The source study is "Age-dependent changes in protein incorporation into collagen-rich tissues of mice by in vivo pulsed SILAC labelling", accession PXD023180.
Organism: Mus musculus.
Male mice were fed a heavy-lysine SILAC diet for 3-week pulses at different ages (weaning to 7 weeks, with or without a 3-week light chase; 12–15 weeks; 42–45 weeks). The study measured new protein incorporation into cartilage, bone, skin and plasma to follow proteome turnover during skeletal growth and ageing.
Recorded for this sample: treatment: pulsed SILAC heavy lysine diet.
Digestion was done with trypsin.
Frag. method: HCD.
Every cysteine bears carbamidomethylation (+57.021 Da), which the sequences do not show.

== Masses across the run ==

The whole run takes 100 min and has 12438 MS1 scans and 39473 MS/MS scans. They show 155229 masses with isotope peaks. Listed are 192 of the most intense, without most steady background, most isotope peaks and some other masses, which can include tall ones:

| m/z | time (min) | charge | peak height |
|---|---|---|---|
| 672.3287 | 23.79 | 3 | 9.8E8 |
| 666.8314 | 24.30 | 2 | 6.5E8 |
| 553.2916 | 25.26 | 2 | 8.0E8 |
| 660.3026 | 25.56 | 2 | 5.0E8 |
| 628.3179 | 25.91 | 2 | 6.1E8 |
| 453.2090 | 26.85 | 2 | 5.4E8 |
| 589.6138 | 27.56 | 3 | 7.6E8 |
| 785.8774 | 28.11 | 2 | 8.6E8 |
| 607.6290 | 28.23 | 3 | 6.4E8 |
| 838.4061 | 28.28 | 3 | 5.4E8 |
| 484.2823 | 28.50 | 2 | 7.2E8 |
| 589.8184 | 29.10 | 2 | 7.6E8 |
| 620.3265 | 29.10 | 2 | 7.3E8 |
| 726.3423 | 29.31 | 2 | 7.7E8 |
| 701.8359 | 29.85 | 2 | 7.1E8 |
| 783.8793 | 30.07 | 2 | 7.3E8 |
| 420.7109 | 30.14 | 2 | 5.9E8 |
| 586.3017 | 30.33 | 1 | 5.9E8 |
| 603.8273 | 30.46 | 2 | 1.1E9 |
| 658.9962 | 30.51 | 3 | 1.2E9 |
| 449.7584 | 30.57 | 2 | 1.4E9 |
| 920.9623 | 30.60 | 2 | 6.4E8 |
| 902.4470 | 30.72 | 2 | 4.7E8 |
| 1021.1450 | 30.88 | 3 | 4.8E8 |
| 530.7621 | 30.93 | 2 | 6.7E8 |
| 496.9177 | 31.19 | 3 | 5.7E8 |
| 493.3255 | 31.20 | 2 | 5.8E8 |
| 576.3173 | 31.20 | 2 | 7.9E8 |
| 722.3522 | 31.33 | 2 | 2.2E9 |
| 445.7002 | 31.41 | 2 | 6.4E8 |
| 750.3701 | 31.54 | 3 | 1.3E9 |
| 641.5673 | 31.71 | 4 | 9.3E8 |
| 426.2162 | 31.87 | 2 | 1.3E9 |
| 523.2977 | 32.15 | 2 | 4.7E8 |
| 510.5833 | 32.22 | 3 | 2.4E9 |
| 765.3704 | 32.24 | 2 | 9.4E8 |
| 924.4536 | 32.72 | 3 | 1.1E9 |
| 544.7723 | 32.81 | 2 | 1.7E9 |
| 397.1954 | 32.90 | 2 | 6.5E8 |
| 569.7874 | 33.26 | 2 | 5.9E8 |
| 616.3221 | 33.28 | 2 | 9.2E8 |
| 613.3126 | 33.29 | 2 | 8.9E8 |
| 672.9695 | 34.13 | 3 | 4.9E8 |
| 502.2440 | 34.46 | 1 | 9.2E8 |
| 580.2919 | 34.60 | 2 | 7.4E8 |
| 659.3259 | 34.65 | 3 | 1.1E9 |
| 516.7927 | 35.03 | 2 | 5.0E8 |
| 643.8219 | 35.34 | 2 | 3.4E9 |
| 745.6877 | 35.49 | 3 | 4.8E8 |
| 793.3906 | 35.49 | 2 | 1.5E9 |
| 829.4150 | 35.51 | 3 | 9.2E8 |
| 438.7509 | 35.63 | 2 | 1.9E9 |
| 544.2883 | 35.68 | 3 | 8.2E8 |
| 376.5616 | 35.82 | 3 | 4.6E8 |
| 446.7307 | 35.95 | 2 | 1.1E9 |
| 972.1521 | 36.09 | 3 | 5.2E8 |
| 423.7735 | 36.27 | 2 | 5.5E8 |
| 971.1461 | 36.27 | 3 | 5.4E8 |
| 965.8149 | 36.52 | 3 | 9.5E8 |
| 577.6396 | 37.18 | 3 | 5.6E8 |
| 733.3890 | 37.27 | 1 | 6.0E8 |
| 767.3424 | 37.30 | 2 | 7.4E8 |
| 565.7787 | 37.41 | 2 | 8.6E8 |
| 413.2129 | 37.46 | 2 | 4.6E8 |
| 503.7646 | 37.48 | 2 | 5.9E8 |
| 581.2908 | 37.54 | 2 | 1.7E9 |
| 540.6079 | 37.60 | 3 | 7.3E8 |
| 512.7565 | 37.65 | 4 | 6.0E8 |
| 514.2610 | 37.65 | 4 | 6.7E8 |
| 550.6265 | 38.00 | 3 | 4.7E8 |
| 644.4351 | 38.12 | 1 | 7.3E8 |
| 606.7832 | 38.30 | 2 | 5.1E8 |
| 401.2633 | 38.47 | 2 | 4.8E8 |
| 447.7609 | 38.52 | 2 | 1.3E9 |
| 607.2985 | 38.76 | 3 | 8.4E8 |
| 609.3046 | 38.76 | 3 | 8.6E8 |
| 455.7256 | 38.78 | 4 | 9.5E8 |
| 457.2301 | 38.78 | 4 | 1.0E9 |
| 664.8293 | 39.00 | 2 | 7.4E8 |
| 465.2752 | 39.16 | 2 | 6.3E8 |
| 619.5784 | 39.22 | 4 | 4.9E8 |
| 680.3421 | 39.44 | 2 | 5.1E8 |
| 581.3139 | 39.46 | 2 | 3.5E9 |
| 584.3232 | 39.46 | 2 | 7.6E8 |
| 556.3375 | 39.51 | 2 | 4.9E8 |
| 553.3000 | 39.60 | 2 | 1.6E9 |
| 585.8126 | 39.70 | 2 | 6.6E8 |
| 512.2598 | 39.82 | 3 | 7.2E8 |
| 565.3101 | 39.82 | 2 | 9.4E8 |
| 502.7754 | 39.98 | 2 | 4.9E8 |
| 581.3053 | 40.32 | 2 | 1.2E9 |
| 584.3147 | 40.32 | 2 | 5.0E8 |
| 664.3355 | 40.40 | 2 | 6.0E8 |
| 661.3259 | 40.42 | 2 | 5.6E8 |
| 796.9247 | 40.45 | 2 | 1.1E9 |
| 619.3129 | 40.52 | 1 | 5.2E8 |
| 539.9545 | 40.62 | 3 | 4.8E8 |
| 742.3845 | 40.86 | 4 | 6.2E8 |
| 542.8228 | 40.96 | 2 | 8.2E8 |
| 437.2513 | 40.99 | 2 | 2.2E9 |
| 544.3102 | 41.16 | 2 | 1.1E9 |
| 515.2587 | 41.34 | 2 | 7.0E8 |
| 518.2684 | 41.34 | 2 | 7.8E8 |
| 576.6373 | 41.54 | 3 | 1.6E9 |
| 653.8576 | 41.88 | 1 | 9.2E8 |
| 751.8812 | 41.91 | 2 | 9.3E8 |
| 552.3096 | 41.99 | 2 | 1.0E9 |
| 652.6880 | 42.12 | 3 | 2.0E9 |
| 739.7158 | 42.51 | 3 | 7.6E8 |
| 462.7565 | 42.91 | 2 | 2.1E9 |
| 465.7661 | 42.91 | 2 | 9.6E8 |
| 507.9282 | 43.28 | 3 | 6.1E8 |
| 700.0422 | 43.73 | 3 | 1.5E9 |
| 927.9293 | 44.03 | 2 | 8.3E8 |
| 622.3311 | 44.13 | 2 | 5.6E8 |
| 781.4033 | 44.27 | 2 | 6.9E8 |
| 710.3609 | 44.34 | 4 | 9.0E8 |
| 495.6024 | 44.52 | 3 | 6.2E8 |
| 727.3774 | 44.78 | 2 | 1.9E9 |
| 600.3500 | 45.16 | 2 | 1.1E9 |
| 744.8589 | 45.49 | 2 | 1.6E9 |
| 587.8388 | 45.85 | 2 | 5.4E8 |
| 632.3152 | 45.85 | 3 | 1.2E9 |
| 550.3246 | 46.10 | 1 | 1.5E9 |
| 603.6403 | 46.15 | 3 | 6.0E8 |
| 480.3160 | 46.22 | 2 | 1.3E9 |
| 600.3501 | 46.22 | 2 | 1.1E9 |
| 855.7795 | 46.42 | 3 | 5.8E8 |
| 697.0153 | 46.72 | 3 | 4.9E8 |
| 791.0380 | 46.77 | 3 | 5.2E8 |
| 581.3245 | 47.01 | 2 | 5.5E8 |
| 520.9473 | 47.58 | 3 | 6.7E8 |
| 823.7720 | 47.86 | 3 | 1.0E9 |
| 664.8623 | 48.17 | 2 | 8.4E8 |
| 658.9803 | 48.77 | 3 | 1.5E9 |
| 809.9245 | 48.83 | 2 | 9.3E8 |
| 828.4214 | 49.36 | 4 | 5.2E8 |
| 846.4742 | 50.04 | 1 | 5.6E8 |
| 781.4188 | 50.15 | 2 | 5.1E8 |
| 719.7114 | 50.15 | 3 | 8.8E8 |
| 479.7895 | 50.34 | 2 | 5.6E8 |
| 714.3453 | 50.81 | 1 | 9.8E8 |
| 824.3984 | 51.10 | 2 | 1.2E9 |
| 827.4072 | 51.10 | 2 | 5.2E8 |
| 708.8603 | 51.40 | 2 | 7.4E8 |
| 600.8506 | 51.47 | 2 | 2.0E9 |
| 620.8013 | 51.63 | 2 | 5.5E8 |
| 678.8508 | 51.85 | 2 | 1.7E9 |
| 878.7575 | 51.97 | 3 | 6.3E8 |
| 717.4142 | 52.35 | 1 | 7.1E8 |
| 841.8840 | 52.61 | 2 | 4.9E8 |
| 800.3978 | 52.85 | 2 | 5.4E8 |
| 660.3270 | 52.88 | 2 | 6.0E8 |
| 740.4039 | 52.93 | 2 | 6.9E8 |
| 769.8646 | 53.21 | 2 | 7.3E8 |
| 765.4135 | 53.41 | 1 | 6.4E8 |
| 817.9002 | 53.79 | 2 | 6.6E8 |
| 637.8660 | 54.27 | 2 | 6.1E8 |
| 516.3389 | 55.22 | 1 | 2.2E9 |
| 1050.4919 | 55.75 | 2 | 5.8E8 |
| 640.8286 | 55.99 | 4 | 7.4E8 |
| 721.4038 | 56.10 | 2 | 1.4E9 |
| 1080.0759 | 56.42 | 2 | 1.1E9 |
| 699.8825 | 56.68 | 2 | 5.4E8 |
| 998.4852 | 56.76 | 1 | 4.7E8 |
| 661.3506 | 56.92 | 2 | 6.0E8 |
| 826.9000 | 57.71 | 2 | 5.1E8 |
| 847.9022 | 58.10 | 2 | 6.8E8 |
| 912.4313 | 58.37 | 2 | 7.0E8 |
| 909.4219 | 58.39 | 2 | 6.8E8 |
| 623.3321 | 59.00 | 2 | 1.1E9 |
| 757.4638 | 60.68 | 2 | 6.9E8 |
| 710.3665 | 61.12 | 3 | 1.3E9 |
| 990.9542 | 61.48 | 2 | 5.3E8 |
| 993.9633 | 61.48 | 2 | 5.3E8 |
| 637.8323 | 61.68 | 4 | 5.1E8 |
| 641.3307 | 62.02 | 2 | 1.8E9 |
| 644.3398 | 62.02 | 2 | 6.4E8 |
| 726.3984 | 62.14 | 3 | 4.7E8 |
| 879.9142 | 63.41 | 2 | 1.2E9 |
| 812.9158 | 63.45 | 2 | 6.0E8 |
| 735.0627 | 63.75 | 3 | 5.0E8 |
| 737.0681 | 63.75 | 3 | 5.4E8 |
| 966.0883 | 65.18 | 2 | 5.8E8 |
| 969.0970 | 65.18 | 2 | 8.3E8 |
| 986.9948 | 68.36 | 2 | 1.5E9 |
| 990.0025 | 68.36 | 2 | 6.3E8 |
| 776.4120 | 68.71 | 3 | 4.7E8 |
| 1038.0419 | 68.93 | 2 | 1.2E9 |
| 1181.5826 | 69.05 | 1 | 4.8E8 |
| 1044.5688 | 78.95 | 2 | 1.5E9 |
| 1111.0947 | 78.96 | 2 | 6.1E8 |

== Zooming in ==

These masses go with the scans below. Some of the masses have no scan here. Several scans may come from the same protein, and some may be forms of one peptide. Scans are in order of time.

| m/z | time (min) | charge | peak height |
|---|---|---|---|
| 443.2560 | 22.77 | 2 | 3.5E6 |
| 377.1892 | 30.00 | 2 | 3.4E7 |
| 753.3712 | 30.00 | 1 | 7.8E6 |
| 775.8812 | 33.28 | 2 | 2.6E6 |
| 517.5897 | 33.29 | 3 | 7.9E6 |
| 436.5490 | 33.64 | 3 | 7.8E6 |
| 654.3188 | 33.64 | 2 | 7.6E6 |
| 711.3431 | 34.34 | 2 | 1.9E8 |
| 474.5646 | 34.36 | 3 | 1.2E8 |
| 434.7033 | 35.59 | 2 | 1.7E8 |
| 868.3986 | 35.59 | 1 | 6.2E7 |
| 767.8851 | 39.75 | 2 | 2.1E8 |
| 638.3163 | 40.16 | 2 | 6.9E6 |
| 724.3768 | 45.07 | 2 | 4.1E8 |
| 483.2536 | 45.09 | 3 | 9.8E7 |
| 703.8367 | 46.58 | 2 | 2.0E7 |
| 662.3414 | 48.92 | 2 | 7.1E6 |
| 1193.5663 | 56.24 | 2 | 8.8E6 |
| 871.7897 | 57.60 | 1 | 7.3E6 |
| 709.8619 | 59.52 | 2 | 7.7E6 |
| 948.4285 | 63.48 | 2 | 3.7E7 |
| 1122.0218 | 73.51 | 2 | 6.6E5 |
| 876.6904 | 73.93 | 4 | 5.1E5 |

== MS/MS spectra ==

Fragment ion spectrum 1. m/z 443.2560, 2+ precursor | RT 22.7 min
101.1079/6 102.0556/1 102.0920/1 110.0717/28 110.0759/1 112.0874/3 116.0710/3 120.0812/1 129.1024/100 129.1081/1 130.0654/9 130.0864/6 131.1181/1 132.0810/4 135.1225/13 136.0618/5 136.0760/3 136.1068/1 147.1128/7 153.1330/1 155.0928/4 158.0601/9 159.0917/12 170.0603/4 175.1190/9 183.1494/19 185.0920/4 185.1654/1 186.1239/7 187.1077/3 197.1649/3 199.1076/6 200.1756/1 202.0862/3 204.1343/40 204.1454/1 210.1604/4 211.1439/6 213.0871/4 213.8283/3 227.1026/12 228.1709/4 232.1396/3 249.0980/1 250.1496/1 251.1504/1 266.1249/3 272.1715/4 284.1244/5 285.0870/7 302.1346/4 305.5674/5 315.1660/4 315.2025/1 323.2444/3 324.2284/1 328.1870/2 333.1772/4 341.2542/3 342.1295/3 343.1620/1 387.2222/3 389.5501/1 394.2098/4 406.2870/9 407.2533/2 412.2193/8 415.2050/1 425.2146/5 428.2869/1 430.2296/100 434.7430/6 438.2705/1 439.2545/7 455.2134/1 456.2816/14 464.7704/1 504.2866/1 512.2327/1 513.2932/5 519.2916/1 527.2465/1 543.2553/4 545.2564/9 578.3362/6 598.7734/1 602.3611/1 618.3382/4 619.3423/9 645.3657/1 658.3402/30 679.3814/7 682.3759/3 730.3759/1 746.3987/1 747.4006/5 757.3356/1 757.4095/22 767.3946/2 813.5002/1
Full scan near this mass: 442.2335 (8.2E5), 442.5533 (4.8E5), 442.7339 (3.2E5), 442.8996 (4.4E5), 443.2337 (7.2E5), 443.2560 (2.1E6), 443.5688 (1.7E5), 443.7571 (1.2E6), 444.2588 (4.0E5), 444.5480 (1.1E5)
Annotation: 147.1128: y1 | 204.1343: y2 | 333.1772: y3 | 430.2296: y4 | 545.2564: y5 | 658.3402: y6 | 757.4095: y7 | 228.1709: b2 | 341.2542: b3 | 456.2816: b4 | 682.3759: b6 | 129.1024: y1-H2O | 130.0864: y1-NH3 | 186.1239: y2-H2O | 187.1077: y2-NH3 | 315.1660: y3-H2O | 412.2193: y4-H2O | 527.2465: y5-H2O | 210.1604: b2-H2O | 211.1439: b2-NH3 | 323.2444: b3-H2O | 324.2284: b3-NH3 | 438.2705: b4-H2O | 439.2545: b4-NH3 | 101.1079: a1 | 200.1756: a2 | 428.2869: a4 | 434.7430: precursor-NH3^2+ | 185.0920: int DP-CO | 199.1076: int PE-CO | 213.0871: int DP | 227.1026: int PE | 284.1244: int PEG | 328.1870: int VLD | 342.1295: int DPE | 455.2134: int LDPE | 102.0556: immonium E
Proposed peptides:
  KVLDPEGK (near certain, 99%)
Protein: Myosin regulatory light chain 11 (Myl11, P97457)

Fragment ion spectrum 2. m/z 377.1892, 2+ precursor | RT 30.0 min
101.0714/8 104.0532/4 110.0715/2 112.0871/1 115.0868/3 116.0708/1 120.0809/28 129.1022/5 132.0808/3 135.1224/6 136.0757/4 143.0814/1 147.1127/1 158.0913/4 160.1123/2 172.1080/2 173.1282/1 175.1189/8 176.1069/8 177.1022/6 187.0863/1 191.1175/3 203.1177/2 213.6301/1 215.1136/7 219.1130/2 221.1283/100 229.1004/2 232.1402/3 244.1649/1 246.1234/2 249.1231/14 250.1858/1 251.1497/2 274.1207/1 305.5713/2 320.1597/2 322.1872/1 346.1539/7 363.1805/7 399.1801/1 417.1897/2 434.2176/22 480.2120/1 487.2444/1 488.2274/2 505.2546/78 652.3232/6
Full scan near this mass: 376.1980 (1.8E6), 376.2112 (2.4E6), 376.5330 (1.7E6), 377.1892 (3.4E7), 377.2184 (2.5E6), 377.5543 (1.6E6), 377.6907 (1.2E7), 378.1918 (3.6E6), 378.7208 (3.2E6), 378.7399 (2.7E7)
Annotation: 175.1189: y1 | 232.1402: y2 | 363.1805: y3 | 434.2176: y4 | 505.2546: y5 | 652.3232: y6 | 249.1231: b2 | 320.1597: b3 | 158.0913: y1-NH3 | 215.1136: y2-NH3 | 346.1539: y3-NH3 | 417.1897: y4-NH3 | 488.2274: y5-NH3 | 221.1283: a2 | 115.0868: int AA-CO | 143.0814: int AA | 191.1175: int FA-CO | 219.1130: int FA | 274.1207: int AAM | 104.0532: immonium M | 112.0871: immonium R-NH3 | 120.0809: immonium F
Proposed peptides:
  TFAAMGR (near certain, 99%)
Protein: Myosin regulatory light chain 11 (Myl11, P97457)

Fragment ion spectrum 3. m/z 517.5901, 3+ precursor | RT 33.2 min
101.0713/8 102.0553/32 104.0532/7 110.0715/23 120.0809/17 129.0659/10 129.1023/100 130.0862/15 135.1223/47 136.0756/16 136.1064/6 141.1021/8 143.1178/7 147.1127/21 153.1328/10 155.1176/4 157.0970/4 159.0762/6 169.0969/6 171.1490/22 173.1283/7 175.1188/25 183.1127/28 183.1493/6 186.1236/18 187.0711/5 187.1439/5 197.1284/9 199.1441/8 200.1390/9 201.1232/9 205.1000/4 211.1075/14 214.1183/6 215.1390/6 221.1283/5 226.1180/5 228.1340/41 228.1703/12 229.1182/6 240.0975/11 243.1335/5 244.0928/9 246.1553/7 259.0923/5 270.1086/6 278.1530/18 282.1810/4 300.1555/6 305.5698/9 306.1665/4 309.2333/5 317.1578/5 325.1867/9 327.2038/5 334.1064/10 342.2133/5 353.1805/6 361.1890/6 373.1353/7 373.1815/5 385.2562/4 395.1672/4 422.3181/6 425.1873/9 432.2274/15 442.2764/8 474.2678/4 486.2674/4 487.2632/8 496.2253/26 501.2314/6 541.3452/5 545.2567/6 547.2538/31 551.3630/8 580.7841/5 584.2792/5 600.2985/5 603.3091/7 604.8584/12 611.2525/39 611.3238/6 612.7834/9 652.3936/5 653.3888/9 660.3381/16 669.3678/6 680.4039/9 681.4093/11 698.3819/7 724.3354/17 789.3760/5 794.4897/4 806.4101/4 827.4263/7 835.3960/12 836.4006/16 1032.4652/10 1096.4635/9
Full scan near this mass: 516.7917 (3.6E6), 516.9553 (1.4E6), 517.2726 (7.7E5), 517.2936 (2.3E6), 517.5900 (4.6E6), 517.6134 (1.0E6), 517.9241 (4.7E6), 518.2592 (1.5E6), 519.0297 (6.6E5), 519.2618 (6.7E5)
Annotation: 147.1127: y1 | 278.1530: y2 | 425.1873: y3 | 496.2253: y4 | 611.2525: y5 | 724.3354: y6 | 1096.4635: y9 | 612.7834: y10^2+ | 228.1340: b2 | 327.2038: b3 | 698.3819: b6 | 827.4263: b7 | 129.1023: y1-H2O | 130.0862: y1-NH3 | 361.1890: y3-CH4SO | 432.2274: y4-CH4SO | 547.2538: y5-CH4SO | 660.3381: y6-CH4SO | 789.3760: y7-CH4SO | 1032.4652: y9-CH4SO | 580.7841: y10-CH4SO^2+ | 211.1075: b2-NH3 | 200.1390: a2 | 300.1555: int LDA | 334.1064: int DAM(+15.99) | 342.2133: int NVK | 373.1353: int NEE | 501.2314: int KNEE | 102.0553: immonium E | 104.0532: immonium M
Proposed peptides:
  LNVKNEELDAM(+15.99)MK (very likely, 95%)
Protein: Myosin regulatory light chain 11 (Myl11, P97457)

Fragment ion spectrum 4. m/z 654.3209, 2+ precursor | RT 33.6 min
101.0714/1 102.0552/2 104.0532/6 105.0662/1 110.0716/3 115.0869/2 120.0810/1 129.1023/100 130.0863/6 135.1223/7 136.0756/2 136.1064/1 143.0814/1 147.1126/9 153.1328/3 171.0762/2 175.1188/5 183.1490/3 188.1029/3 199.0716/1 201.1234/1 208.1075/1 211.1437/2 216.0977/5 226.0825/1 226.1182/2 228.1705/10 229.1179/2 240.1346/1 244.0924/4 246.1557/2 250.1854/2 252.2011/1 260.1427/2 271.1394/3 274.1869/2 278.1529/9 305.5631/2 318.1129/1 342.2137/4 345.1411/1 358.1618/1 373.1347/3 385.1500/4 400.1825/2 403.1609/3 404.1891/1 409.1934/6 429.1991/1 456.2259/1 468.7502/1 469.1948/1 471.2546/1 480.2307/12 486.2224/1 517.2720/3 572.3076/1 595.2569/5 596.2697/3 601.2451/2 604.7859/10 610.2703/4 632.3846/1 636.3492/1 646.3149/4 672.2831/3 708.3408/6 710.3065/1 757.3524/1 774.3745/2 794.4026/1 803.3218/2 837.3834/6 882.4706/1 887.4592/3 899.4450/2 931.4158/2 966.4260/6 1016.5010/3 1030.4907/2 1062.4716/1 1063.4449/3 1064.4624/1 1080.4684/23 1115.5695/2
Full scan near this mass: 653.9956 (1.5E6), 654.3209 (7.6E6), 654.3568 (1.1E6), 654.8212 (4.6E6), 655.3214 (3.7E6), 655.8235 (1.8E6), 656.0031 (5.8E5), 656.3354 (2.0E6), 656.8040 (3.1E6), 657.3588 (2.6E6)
Annotation: 147.1126: y1 | 278.1529: y2 | 409.1934: y3 | 480.2307: y4 | 595.2569: y5 | 708.3408: y6 | 837.3834: y7 | 966.4260: y8 | 1080.4684: y9 | 604.7859: y10^2+ | 228.1705: b2 | 342.2137: b3 | 471.2546: b4 | 899.4450: b8 | 1030.4907: b9 | 129.1023: y1-H2O | 130.0863: y1-NH3 | 260.1427: y2-H2O | 1063.4449: y9-NH3 | 596.2697: y10-NH3^2+ | 211.1437: b2-NH3 | 318.1129: int DAM | 358.1618: int ELD | 373.1347: int NEE | 429.1991: int ELDA | 486.2224: int NEEL | 102.0552: immonium E | 104.0532: immonium M
Proposed peptides:
  VKNEELDAMMK (near certain, 99%)
Protein: Myosin regulatory light chain 11 (Myl11, P97457)

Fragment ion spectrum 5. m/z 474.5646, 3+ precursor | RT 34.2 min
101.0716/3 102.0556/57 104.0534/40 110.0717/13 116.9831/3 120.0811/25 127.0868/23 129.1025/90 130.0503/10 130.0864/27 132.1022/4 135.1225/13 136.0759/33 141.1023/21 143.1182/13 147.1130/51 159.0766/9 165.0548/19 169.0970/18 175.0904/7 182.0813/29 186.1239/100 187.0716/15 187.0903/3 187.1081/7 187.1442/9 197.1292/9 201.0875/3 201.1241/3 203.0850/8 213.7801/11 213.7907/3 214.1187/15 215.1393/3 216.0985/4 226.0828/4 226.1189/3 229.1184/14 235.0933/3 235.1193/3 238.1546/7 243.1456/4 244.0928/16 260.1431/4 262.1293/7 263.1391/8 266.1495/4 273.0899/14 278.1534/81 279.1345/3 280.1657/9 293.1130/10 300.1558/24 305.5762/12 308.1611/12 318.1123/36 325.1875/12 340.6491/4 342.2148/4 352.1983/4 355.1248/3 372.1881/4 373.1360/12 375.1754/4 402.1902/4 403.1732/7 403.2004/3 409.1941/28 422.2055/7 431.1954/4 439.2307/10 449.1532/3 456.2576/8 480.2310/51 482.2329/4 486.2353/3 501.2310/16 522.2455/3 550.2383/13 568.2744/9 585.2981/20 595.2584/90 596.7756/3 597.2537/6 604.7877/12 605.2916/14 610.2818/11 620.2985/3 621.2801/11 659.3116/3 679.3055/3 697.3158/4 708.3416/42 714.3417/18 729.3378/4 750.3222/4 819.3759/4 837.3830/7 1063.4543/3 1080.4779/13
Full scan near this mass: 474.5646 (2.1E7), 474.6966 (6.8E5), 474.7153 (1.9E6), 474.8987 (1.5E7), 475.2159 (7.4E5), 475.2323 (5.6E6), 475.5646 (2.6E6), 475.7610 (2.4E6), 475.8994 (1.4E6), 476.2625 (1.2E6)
Compared with scan 4, the neutral mass is about 114.04 Da heavier. Shared peaks include scan 4's y2, y3, y4, y5, y6, y7, y9 and y10^2+. Shifted by that mass: that scan's b2 to 342.2148 (b3 here), b3 to 456.2576 (b4 here), b4 to 585.2981 (b5 here).
Annotation: 147.1130: y1 | 278.1534: y2 | 409.1941: y3 | 480.2310: y4 | 595.2584: y5 | 708.3416: y6 | 837.3830: y7 | 1080.4779: y9 | 604.7877: y10^2+ | 214.1187: b2 | 342.2148: b3 | 456.2576: b4 | 585.2981: b5 | 714.3417: b6 | 129.1025: y1-H2O | 130.0864: y1-NH3 | 260.1431: y2-H2O | 819.3759: y7-H2O | 325.1875: b3-NH3 | 439.2307: b4-NH3 | 568.2744: b5-NH3 | 697.3158: b6-NH3 | 186.1239: a2 | 159.0766: int DA-CO | 175.0904: int AM-CO | 187.0716: int DA | 201.1241: int LD-CO | 203.0850: int AM | 216.0985: int NE-CO | 226.0828: int NE-H2O | 229.1184: int LD | 243.1456: int KN | 244.0928: int NE | 300.1558: int LDA | 318.1123: int DAM | 355.1248: int NEE-H2O | 372.1881: int KNE | 373.1360: int NEE | 431.1954: int LDAM | 449.1532: int DAMM | 501.2310: int KNEE | 102.0556: immonium E | 104.0534: immonium M | 605.2916: y10^2+ isotope
Proposed peptides:
  NVKNEELDAMMK (near certain, 99%)
Protein: Myosin regulatory light chain 11 (Myl11, P97457)

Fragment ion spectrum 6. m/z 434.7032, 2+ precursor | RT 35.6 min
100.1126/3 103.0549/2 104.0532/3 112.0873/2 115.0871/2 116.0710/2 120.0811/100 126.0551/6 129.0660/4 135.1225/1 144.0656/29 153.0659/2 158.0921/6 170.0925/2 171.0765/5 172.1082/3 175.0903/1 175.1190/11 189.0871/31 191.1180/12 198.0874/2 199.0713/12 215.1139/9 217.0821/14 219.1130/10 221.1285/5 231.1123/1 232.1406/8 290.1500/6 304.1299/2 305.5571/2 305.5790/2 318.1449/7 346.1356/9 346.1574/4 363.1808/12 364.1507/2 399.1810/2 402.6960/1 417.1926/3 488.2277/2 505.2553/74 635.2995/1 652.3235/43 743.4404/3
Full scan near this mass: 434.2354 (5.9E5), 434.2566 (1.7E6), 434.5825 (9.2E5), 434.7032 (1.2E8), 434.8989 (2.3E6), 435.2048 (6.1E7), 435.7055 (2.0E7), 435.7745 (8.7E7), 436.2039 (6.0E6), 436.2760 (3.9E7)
Relative to scan 2, this peptide measures about 115.03 Da heavier. The peaks in common include that scan's y1, y2, y3, y5 and y6. Moved by the same mass: that scan's b2 to 364.1507 (b3 here).
Annotation: 175.1190: y1 | 232.1406: y2 | 363.1808: y3 | 505.2553: y5 | 652.3235: y6 | 217.0821: b2 | 364.1507: b3 | 158.0921: y1-NH3 | 215.1139: y2-NH3 | 346.1574: y3-NH3 | 417.1926: y4-NH3 | 488.2277: y5-NH3 | 635.2995: y6-NH3 | 199.0713: b2-H2O | 346.1356: b3-H2O | 189.0871: a2 | 191.1180: int FA-CO | 219.1130: int FA | 290.1500: int FAA | 104.0532: immonium M | 112.0873: immonium R-NH3 | 120.0811: immonium F
Proposed peptides:
  DTFAAMGR (near certain, 98%)
Protein: Myosin regulatory light chain 11 (Myl11, P97457)

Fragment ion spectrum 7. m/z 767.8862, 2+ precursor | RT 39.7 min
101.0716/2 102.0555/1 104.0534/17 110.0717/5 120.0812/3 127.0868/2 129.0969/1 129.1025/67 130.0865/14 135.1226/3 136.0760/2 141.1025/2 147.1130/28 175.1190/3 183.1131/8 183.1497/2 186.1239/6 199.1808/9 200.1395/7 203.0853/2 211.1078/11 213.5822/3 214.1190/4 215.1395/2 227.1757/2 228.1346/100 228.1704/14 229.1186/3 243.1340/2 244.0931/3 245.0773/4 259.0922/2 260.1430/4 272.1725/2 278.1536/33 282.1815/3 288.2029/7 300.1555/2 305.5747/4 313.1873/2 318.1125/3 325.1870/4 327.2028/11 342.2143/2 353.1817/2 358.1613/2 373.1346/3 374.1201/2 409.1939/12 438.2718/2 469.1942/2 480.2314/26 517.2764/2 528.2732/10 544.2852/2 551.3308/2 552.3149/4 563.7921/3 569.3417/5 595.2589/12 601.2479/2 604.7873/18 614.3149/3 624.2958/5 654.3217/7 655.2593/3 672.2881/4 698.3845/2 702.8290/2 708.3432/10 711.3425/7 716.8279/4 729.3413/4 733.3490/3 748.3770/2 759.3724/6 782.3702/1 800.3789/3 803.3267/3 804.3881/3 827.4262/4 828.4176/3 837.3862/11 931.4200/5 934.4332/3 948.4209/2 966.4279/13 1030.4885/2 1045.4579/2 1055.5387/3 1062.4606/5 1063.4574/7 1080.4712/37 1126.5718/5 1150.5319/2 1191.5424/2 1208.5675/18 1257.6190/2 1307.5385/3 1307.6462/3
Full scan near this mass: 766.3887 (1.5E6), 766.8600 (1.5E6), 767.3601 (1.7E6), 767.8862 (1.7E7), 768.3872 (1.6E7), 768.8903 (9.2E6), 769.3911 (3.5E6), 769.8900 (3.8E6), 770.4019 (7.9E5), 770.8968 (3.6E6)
Against scan 3, this peptide measures about 15.99 Da lighter. The peaks in common include scan 3's b2, b3, b6, b7, y1 and y2. Shifted by that mass: scan 3's y3 to 409.1939, y4 to 480.2314, y5 to 595.2589, y6 to 708.3432, y9 to 1080.4712.
Annotation: 147.1130: y1 | 278.1536: y2 | 409.1939: y3 | 480.2314: y4 | 595.2589: y5 | 708.3432: y6 | 837.3862: y7 | 966.4279: y8 | 1080.4712: y9 | 1208.5675: y10 | 604.7873: y10^2+ | 1307.6462: y11 | 654.3217: y11^2+ | 711.3425: y12^2+ | 228.1346: b2 | 327.2028: b3 | 569.3417: b5 | 698.3845: b6 | 827.4262: b7 | 1055.5387: b9 | 528.2732: b9^2+ | 1126.5718: b10 | 563.7921: b10^2+ | 1257.6190: b11 | 129.1025: y1-H2O | 130.0865: y1-NH3 | 260.1430: y2-H2O | 948.4209: y8-H2O | 1062.4606: y9-H2O | 1191.5424: y10-NH3 | 702.8290: y12-NH3^2+ | 211.1078: b2-NH3 | 438.2718: b4-NH3 | 551.3308: b5-H2O | 552.3149: b5-NH3 | 200.1395: a2 | 759.3724: precursor-NH3^2+ | 186.1239: int NV-CO | 203.0853: int AM | 214.1190: int NV | 215.1395: int EL-CO | 228.1704: int VK | 229.1186: int LD | 243.1340: int EL | 244.0931: int NE | 259.0922: int EE | 300.1555: int LDA | 318.1125: int DAM | 342.2143: int NVK | 358.1613: int ELD | 373.1346: int NEE | 102.0555: immonium E | 104.0534: immonium M
Proposed peptides:
  LNVKNEELDAMMK (near certain, 99%)
Protein: Myosin regulatory light chain 11 (Myl11, P97457)

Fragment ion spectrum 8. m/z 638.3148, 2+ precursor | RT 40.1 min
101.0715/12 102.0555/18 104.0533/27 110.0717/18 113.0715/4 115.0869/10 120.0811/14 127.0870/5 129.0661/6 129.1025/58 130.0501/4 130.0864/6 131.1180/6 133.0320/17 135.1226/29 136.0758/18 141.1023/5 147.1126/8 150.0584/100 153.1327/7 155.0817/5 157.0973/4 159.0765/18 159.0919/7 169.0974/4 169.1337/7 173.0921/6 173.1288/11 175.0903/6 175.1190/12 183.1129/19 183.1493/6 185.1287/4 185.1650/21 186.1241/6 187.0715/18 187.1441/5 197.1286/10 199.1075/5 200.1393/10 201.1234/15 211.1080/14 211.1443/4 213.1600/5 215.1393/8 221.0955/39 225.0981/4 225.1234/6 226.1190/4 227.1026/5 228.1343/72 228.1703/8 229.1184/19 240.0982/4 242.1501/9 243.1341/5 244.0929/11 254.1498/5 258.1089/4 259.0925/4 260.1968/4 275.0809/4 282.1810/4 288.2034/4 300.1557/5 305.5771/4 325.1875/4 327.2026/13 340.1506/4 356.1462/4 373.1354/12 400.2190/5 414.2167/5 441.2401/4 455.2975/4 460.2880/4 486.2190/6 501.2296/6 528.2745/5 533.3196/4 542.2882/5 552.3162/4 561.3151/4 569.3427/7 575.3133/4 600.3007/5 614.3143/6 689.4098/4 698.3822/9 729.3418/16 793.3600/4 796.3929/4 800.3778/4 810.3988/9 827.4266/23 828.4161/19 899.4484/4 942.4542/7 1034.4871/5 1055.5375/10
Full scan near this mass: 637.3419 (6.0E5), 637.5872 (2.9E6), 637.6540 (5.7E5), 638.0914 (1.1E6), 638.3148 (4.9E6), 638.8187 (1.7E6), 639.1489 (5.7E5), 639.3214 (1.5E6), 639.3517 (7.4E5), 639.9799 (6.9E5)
Relative to scan 7, the neutral mass is about 259.14 Da lighter. Shared peaks include scan 7's b2, b3, b5, b6, b7, b9 and b9^2+. Shifted by that mass: scan 7's y4 to 221.0955 (y2 here).
Annotation: 150.0584: y1 | 221.0955: y2 | 228.1343: b2 | 327.2026: b3 | 455.2975: b4 | 569.3427: b5 | 698.3822: b6 | 827.4266: b7 | 414.2167: b7^2+ | 1055.5375: b9 | 528.2745: b9^2+ | 211.1080: b2-NH3 | 552.3162: b5-NH3 | 810.3988: b7-NH3 | 200.1393: a2 | 300.1557: int LDA | 373.1354: int NEE | 486.2190: int NEEL | 501.2296: int KNEE | 102.0555: immonium E | 104.0533: immonium M
Proposed peptides:
  LNVKNEELDAM (near certain, 99%)
Protein: Myosin regulatory light chain 11 (Myl11, P97457)

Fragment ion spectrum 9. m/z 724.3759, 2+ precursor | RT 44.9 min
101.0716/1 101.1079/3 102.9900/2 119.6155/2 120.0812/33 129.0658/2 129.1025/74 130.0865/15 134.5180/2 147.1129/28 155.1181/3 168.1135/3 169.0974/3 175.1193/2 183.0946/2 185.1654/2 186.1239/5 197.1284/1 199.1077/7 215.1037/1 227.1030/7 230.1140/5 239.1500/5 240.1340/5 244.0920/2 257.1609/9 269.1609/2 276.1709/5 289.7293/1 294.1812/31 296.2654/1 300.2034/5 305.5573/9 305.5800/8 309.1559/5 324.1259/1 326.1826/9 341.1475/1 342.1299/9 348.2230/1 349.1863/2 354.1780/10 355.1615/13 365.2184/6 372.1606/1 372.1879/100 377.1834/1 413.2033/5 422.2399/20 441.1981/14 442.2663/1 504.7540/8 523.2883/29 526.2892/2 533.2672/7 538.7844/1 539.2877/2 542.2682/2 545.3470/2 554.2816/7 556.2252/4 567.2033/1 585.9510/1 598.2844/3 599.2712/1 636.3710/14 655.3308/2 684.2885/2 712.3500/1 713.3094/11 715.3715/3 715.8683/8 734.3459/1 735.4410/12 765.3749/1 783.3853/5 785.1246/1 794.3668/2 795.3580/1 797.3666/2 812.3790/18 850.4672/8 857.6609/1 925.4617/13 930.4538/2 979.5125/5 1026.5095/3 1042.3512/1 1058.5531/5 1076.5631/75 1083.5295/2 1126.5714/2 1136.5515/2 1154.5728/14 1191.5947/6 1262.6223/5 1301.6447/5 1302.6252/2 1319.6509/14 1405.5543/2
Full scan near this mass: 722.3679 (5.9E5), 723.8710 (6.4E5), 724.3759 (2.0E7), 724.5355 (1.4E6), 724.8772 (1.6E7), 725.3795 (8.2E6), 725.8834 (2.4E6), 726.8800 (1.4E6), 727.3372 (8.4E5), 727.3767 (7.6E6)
Annotation: 147.1129: y1 | 294.1812: y2 | 365.2184: y3 | 422.2399: y4 | 523.2883: y5 | 636.3710: y6 | 735.4410: y7 | 850.4672: y8 | 979.5125: y9 | 1076.5631: y10 | 538.7844: y10^2+ | 1191.5947: y11 | 1262.6223: y12 | 1319.6509: y13 | 186.1239: b2 | 257.1609: b3 | 372.1879: b4 | 598.2844: b6 | 713.3094: b7 | 812.3790: b8 | 925.4617: b9 | 1026.5095: b10 | 1083.5295: b11 | 542.2682: b11^2+ | 1154.5728: b12 | 1301.6447: b13 | 129.1025: y1-H2O | 130.0865: y1-NH3 | 276.1709: y2-H2O | 1058.5531: y10-H2O | 1302.6252: y13-NH3 | 168.1135: b2-H2O | 169.0974: b2-NH3 | 239.1500: b3-H2O | 240.1340: b3-NH3 | 354.1780: b4-H2O | 355.1615: b4-NH3 | 794.3668: b8-H2O | 795.3580: b8-NH3 | 504.7540: b10-H2O^2+ | 533.2672: b11-H2O^2+ | 1136.5515: b12-H2O | 101.1079: a1 | 1126.5714: a12 | 715.3715: precursor-H2O^2+ | 715.8683: precursor-NH3^2+ | 101.0716: int GA-CO | 129.0658: int GA | 199.1077: int PE-CO | 215.1037: int DV | 227.1030: int PE | 230.1140: int TGA | 244.0920: int GAD | 341.1475: int GADP | 342.1299: int DPE | 377.1834: int TGAF | 441.1981: int PEDV | 554.2816: int PEDVI | 655.3308: int PEDVIT | 120.0812: immonium F
Proposed peptides:
  KGADPEDVITGAFK (near certain, 99%)
Protein: Myosin regulatory light chain 11 (Myl11, P97457)

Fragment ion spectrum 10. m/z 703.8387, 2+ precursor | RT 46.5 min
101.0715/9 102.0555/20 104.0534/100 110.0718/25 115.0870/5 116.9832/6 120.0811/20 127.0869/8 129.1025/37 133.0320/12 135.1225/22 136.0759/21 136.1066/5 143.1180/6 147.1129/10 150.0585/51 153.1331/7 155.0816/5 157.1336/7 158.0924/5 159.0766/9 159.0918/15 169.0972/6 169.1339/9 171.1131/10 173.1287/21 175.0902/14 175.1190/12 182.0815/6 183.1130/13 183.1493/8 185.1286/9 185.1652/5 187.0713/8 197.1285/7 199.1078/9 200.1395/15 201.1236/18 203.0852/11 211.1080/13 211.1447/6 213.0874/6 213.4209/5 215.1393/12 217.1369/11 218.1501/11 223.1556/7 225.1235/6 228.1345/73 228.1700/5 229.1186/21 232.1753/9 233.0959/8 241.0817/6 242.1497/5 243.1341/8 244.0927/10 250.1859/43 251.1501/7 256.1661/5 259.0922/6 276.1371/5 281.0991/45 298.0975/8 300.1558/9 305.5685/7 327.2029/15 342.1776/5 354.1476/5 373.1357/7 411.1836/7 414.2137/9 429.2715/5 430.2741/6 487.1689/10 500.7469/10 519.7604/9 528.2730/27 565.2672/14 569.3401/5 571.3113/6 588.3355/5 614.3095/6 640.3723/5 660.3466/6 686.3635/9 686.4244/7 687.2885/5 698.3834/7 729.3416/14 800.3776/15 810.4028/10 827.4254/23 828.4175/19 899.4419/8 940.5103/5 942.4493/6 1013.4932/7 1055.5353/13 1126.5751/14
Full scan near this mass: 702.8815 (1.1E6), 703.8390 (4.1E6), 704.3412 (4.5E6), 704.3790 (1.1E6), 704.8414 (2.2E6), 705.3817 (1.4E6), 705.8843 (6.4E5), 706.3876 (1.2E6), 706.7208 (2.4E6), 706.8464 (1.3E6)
Relative to scan 7, this peptide measures about 128.10 Da lighter. The peaks in common include that scan's b2, b3, b5, b6, b7, b9, b9^2+ and b10. Shifted by that mass: that scan's y2 to 150.0585 (y1 here), y3 to 281.0991 (y2 here).
Annotation: 150.0585: y1 | 281.0991: y2 | 228.1345: b2 | 327.2029: b3 | 569.3401: b5 | 698.3834: b6 | 827.4254: b7 | 414.2137: b7^2+ | 940.5103: b8 | 1055.5353: b9 | 528.2730: b9^2+ | 1126.5751: b10 | 211.1080: b2-NH3 | 810.4028: b7-NH3 | 519.7604: b9-NH3^2+ | 200.1395: a2 | 300.1558: int LDA | 373.1357: int NEE | 102.0555: immonium E | 104.0534: immonium M
Proposed peptides:
  LNVKNEELDAMM (near certain, 99%)
Protein: Myosin regulatory light chain 11 (Myl11, P97457)

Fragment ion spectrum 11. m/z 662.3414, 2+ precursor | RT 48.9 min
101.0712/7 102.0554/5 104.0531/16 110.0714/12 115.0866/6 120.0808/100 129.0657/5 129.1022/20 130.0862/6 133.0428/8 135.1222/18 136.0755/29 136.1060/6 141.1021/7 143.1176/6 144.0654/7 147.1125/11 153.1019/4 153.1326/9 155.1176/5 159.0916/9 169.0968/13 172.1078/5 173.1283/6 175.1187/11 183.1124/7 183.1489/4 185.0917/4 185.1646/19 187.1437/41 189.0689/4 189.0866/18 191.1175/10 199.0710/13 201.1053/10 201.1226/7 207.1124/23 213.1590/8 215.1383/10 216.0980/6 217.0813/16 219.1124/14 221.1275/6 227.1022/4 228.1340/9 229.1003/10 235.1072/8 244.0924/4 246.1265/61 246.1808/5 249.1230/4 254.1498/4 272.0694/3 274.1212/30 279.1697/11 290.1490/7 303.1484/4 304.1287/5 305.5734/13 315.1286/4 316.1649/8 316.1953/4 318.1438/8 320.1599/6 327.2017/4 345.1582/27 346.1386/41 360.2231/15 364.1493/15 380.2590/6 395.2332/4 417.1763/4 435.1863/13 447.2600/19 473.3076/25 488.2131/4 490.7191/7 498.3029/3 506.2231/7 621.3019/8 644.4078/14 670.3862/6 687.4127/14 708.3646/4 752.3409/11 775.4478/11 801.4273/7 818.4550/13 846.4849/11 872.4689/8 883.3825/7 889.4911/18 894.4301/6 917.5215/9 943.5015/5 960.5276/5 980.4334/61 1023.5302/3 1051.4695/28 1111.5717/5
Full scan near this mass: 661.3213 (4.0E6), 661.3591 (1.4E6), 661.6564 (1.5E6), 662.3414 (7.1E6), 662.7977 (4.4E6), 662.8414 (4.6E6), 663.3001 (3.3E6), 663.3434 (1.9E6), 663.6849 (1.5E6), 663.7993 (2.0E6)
Relative to scan 6, the neutral mass is about 455.28 Da heavier. Recurring here: that scan's b2 and b3. Moved by the same mass: that scan's y2 to 687.4127 (y6 here), y3 to 818.4550 (y7 here), y5 to 960.5276 (y9 here).
Annotation: 147.1125: y1 | 246.1808: y2 | 360.2231: y3 | 473.3076: y4 | 687.4127: y6 | 818.4550: y7 | 889.4911: y8 | 960.5276: y9 | 217.0813: b2 | 364.1493: b3 | 435.1863: b4 | 506.2231: b5 | 129.1022: y1-H2O | 130.0862: y1-NH3 | 670.3862: y6-NH3 | 801.4273: y7-NH3 | 872.4689: y8-NH3 | 943.5015: y9-NH3 | 199.0710: b2-H2O | 346.1386: b3-H2O | 417.1763: b4-H2O | 488.2131: b5-H2O | 189.0866: a2 | 274.1212: int AAM | 290.1490: int FAA | 320.1599: int TFA | 327.2017: int LNV | 104.0531: immonium M | 120.0808: immonium F
Proposed peptides:
  DTFAAMGR(+0.98)LNVK (very likely, 90%)
Protein: Myosin regulatory light chain 11 (Myl11, P97457)

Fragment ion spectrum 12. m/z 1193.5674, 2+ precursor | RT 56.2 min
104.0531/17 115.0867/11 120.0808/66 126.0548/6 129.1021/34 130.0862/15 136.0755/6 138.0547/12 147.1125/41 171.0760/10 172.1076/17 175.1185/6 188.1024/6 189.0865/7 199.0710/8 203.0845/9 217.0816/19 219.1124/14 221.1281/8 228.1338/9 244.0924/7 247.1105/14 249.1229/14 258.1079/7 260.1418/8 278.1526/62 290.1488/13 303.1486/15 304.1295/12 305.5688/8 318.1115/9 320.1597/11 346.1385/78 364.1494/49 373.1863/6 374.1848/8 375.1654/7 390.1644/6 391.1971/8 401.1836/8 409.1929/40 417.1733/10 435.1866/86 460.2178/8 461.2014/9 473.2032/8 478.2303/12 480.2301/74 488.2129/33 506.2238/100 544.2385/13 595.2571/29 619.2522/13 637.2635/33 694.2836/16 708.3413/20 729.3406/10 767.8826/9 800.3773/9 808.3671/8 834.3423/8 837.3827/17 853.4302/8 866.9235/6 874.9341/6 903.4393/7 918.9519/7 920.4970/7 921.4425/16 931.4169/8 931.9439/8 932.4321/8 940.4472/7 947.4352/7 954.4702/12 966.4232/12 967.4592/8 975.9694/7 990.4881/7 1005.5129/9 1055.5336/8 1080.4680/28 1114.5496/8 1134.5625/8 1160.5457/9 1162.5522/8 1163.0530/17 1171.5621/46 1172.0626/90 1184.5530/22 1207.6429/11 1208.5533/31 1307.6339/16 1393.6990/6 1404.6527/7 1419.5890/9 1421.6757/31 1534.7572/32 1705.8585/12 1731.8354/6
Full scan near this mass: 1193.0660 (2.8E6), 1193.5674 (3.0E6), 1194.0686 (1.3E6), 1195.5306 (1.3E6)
Annotation: 147.1125: y1 | 278.1526: y2 | 409.1929: y3 | 480.2301: y4 | 595.2571: y5 | 708.3413: y6 | 837.3827: y7 | 966.4232: y8 | 1080.4680: y9 | 1208.5533: y10 | 1307.6339: y11 | 874.9341: y15^2+ | 940.4472: y16^2+ | 975.9694: y17^2+ | 217.0816: b2 | 364.1494: b3 | 435.1866: b4 | 506.2238: b5 | 637.2635: b6 | 694.2836: b7 | 129.1021: y1-H2O | 130.0862: y1-NH3 | 260.1418: y2-H2O | 1404.6527: y12-H2O | 1731.8354: y15-NH3 | 931.9439: y16-NH3^2+ | 967.4592: y17-NH3^2+ | 199.0710: b2-H2O | 346.1385: b3-H2O | 417.1733: b4-H2O | 488.2129: b5-H2O | 619.2522: b6-H2O | 1160.5457: b11-NH3 | 189.0865: a2 | 478.2303: a5 | 1184.5530: precursor-NH3^2+ | 203.0845: int AM | 219.1124: int FA | 221.1281: int TF-CO | 244.0924: int NE | 249.1229: int TF | 290.1488: int FAA | 318.1115: int DAM | 320.1597: int TFA | 391.1971: int TFAA | 104.0531: immonium M | 120.0808: immonium F
Proposed peptides:
  DTFAAMGRLN(+0.98)VKNEELDAMMK isolated at M+1 (very likely, 90%)
Protein: Myosin regulatory light chain 11 (Myl11, P97457)

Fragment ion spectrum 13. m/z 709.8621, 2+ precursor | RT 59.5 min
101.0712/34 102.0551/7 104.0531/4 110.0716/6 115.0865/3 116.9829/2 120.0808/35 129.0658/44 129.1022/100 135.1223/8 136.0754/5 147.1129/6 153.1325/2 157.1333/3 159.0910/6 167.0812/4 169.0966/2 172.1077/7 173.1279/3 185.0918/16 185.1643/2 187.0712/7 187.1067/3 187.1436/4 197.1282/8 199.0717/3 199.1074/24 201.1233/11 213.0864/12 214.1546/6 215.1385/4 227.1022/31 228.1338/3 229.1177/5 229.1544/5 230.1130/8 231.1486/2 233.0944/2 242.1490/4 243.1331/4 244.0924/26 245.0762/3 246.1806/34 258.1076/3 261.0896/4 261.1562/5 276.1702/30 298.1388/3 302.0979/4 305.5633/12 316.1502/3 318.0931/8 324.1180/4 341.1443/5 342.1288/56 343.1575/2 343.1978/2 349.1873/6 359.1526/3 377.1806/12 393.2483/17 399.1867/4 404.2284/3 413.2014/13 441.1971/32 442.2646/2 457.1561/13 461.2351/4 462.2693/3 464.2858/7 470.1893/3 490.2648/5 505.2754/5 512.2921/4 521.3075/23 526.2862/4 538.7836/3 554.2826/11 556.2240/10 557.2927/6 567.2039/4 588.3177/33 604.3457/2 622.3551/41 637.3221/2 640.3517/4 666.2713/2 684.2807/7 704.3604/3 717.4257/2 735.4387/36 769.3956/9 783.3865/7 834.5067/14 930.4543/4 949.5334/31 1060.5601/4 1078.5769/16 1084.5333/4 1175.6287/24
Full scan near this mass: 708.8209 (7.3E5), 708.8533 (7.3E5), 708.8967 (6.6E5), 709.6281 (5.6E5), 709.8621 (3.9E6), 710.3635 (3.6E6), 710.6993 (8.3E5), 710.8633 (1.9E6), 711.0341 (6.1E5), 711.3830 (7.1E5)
Annotation: 246.1806: y2 | 393.2483: y3 | 464.2858: y4 | 521.3075: y5 | 622.3551: y6 | 735.4387: y7 | 834.5067: y8 | 949.5334: y9 | 1078.5769: y10 | 1175.6287: y11 | 588.3177: y11^2+ | 129.0658: b2 | 244.0924: b3 | 341.1443: b4 | 470.1893: b5 | 684.2807: b7 | 229.1544: y2-NH3 | 604.3457: y6-H2O | 717.4257: y7-H2O | 1060.5601: y10-H2O | 637.3221: y12-NH3^2+ | 567.2039: b6-H2O | 666.2713: b7-H2O | 101.0712: a2 | 185.0918: int DP-CO | 187.0712: int AD | 187.1436: int IT-CO | 197.1282: int IT-H2O | 199.1074: int PE-CO | 213.0864: int DP | 215.1385: int IT | 227.1022: int PE | 230.1130: int TGA | 245.0762: int ED | 276.1702: int FK | 324.1180: int DPE-H2O | 342.1288: int DPE | 343.1978: int ITGA | 377.1806: int TGAF | 404.2284: int GAFK | 441.1971: int PEDV | 457.1561: int DPED | 554.2826: int PEDVI | 102.0551: immonium E | 120.0808: immonium F
Proposed peptides:
  GADPEDVITGAFKV (near certain, 99%)
Protein: Myosin regulatory light chain 11 (Myl11, P97457)

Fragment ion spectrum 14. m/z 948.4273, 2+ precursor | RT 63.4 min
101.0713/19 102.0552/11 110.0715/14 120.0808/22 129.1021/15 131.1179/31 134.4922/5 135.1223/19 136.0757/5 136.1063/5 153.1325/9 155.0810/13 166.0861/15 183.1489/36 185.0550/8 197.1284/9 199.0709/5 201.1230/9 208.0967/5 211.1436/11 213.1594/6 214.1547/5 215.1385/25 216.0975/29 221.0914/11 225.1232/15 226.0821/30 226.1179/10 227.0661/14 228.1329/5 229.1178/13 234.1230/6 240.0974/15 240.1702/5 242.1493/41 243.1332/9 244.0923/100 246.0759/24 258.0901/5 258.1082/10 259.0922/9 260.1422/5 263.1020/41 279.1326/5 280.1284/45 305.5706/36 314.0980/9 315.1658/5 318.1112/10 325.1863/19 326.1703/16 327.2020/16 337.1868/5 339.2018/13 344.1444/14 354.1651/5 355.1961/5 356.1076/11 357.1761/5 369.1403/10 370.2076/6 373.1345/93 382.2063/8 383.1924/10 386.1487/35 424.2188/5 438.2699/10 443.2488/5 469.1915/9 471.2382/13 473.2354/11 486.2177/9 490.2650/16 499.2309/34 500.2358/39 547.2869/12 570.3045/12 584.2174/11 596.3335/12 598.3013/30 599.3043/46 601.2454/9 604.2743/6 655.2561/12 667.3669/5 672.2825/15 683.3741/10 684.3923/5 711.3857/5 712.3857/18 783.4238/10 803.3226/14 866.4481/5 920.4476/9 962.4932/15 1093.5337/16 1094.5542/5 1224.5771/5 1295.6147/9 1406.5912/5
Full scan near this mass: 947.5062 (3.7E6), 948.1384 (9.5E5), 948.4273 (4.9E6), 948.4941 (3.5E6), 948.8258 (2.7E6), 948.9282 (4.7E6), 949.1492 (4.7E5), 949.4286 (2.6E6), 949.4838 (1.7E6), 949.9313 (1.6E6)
Annotation: 166.0861: y1 | 280.1284: y2 | 490.2650: y4 | 547.2869: y5 | 962.4932: y9 | 1093.5337: y10 | 1224.5771: y11 | 1295.6147: y12 | 244.0923: b2 | 373.1345: b3 | 486.2177: b4 | 601.2454: b5 | 672.2825: b6 | 803.3226: b7 | 1406.5912: b13 | 263.1020: y2-NH3 | 473.2354: y4-NH3 | 604.2743: y11-NH3^2+ | 226.0821: b2-H2O | 227.0661: b2-NH3 | 356.1076: b3-NH3 | 469.1915: b4-NH3 | 584.2174: b5-NH3 | 655.2561: b6-NH3 | 216.0975: a2 | 318.1112: int DAM | 325.1863: int PIN | 355.1961: int SGPI | 382.2063: int GPIN | 102.0552: immonium E | 120.0808: immonium F
Proposed peptides:
  NEELDAMMKEASGPINF (near certain, 99%)
Protein: Myosin regulatory light chain 11 (Myl11, P97457)

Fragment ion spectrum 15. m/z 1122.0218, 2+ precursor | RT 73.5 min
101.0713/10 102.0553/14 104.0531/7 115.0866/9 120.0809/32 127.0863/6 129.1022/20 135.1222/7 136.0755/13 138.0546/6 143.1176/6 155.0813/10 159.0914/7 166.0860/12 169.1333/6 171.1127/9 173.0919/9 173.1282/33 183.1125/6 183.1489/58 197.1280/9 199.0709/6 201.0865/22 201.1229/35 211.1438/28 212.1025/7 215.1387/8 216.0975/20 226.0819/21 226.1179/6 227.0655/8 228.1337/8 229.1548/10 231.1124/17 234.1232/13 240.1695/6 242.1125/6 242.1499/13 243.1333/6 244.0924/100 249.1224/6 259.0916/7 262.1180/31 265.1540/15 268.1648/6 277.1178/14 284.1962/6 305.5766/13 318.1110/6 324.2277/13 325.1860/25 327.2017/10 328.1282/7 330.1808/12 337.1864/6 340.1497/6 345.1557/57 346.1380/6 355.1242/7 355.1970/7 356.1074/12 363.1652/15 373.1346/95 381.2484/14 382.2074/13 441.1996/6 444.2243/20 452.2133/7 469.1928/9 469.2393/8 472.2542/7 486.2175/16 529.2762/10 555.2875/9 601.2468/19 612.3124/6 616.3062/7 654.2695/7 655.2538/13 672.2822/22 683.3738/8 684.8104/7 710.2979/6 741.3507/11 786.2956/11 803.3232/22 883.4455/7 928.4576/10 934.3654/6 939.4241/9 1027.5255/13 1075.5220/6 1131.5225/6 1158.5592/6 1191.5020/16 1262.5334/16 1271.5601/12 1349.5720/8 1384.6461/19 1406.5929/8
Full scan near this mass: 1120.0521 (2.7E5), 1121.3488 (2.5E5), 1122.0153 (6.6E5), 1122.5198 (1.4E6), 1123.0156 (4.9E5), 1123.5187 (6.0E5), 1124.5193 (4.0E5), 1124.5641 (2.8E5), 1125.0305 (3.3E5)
Compared with scan 14, the neutral mass is about 347.19 Da heavier. The peaks in common include scan 14's b2, b3, b4, b5, b6, b7, b13 and y1.
Annotation: 166.0860: y1 | 265.1540: y2 | 244.0924: b2 | 373.1346: b3 | 486.2175: b4 | 601.2468: b5 | 672.2822: b6 | 803.3232: b7 | 934.3654: b8 | 1191.5020: b10 | 1262.5334: b11 | 1349.5720: b12 | 1406.5929: b13 | 939.4241: b17^2+ | 226.0819: b2-H2O | 227.0655: b2-NH3 | 355.1242: b3-H2O | 356.1074: b3-NH3 | 469.1928: b4-NH3 | 654.2695: b6-H2O | 655.2538: b6-NH3 | 786.2956: b7-NH3 | 216.0975: a2 | 242.1125: int SGP | 268.1648: int GPI | 318.1110: int DAM | 325.1860: int PIN | 345.1557: int NFT-H2O | 355.1970: int SGPI | 363.1652: int NFT | 382.2074: int GPIN | 472.2542: int PINF | 102.0553: immonium E | 104.0531: immonium M | 120.0809: immonium F
Proposed peptides:
  NEELDAMMKEASGPINFTVF (near certain, 99%)
Protein: Myosin regulatory light chain 11 (Myl11, P97457)

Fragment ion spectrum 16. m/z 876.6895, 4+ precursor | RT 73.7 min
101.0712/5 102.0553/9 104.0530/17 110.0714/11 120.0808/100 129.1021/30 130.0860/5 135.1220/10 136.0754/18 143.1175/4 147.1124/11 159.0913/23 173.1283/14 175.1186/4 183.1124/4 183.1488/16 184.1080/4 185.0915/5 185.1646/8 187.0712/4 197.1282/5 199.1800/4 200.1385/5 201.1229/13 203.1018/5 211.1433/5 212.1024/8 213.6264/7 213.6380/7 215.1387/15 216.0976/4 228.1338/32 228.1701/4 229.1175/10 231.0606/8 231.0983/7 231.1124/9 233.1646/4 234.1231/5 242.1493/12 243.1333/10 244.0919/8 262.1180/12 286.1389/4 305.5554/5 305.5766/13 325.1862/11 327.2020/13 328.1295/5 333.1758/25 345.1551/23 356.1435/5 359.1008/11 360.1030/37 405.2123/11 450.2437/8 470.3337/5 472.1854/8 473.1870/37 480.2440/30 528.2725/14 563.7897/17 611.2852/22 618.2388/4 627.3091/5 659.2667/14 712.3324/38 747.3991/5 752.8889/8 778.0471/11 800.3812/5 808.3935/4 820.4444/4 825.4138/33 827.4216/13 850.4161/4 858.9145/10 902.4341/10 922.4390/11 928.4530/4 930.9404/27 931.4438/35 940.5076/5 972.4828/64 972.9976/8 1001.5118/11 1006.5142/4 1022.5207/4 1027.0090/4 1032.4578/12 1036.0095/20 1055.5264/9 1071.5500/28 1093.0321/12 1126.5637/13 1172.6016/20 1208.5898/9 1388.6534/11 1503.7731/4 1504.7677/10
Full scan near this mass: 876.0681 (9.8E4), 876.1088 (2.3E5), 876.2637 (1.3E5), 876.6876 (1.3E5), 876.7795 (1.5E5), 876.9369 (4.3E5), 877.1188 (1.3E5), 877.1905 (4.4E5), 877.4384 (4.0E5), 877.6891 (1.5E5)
Against scan 7, this peptide measures about 1968.97 Da heavier. Shared peaks include scan 7's b2, b3, b7, b9, b9^2+, b10, b10^2+ and y1.
Annotation: 147.1124: y1 | 333.1758: y3 | 480.2440: y4 | 611.2852: y5 | 712.3324: y6 | 825.4138: y7 | 972.4828: y8 | 1071.5500: y9 | 1172.6016: y10 | 228.1338: b2 | 327.2020: b3 | 827.4216: b7 | 940.5076: b8 | 1055.5264: b9 | 528.2725: b9^2+ | 1126.5637: b10 | 563.7897: b10^2+ | 1388.6534: b12 | 858.9145: b15^2+ | 902.4341: b16^2+ | 930.9404: b17^2+ | 1036.0095: b19^2+ | 1093.0321: b20^2+ | 778.0471: b21^3+ | 129.1021: y1-H2O | 130.0860: y1-NH3 | 808.3935: y7-NH3 | 405.2123: b7-H2O^2+ | 1027.0090: b19-H2O^2+ | 200.1385: a2 | 173.1283: int TV-CO | 183.1124: int TV-H2O | 183.1488: int PI-CO | 187.0712: int DA | 197.1282: int LT-H2O | 201.1229: int TV | 211.1433: int PI | 215.1387: int LT | 216.0976: int ASG | 228.1701: int VK | 229.1175: int LD | 234.1231: int NF-CO | 243.1333: int EL | 244.0919: int NE | 262.1180: int NF | 325.1862: int PIN | 102.0553: immonium E | 104.0530: immonium M | 120.0808: immonium F | 931.4438: b17^2+ isotope
Proposed peptides:
  LNVKNEELDAMMKEASGPINFTVFLTMFGEK (near certain, 99%)
Protein: Myosin regulatory light chain 11 (Myl11, P97457)

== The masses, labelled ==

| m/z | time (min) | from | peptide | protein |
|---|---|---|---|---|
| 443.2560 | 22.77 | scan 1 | KVLDPEGK | Myl11 |
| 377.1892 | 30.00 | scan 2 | TFAAMGR | Myl11 |
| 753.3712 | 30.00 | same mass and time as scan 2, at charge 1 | TFAAMGR | Myl11 |
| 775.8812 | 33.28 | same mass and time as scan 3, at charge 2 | LNVKNEELDAM(+15.99)MK | Myl11 |
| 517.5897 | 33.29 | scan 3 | LNVKNEELDAM(+15.99)MK | Myl11 |
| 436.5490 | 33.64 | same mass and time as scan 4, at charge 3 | VKNEELDAMMK | Myl11 |
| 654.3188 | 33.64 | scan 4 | VKNEELDAMMK | Myl11 |
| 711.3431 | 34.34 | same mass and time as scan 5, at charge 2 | NVKNEELDAMMK | Myl11 |
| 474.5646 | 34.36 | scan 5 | NVKNEELDAMMK | Myl11 |
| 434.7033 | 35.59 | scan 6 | DTFAAMGR | Myl11 |
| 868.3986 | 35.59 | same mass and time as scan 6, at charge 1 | DTFAAMGR | Myl11 |
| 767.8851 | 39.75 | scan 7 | LNVKNEELDAMMK | Myl11 |
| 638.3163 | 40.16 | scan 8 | LNVKNEELDAM | Myl11 |
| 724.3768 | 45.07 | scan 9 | KGADPEDVITGAFK | Myl11 |
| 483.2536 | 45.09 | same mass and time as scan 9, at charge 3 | KGADPEDVITGAFK | Myl11 |
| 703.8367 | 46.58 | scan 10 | LNVKNEELDAMM | Myl11 |
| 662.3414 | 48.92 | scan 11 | DTFAAMGR(+0.98)LNVK | Myl11 |
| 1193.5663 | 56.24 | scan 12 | DTFAAMGRLN(+0.98)VKNEELDAMMK isolated at M+1 | Myl11 |
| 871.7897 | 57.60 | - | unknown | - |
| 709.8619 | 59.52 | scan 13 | GADPEDVITGAFKV | Myl11 |
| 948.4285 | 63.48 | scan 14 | NEELDAMMKEASGPINF | Myl11 |
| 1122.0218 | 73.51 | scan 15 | NEELDAMMKEASGPINFTVF | Myl11 |
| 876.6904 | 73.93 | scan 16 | LNVKNEELDAMMKEASGPINFTVFLTMFGEK | Myl11 |

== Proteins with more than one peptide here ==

- Scans 1, 2, 3, 4, 5, 6, 7, 8, 9, 10, 11, 12, 13, 14, 15 and 16: 15 peptides of Myosin regulatory light chain 11 (Myl11, P97457). These scans cover residues 52-90 and 92-112 of its 169 residues.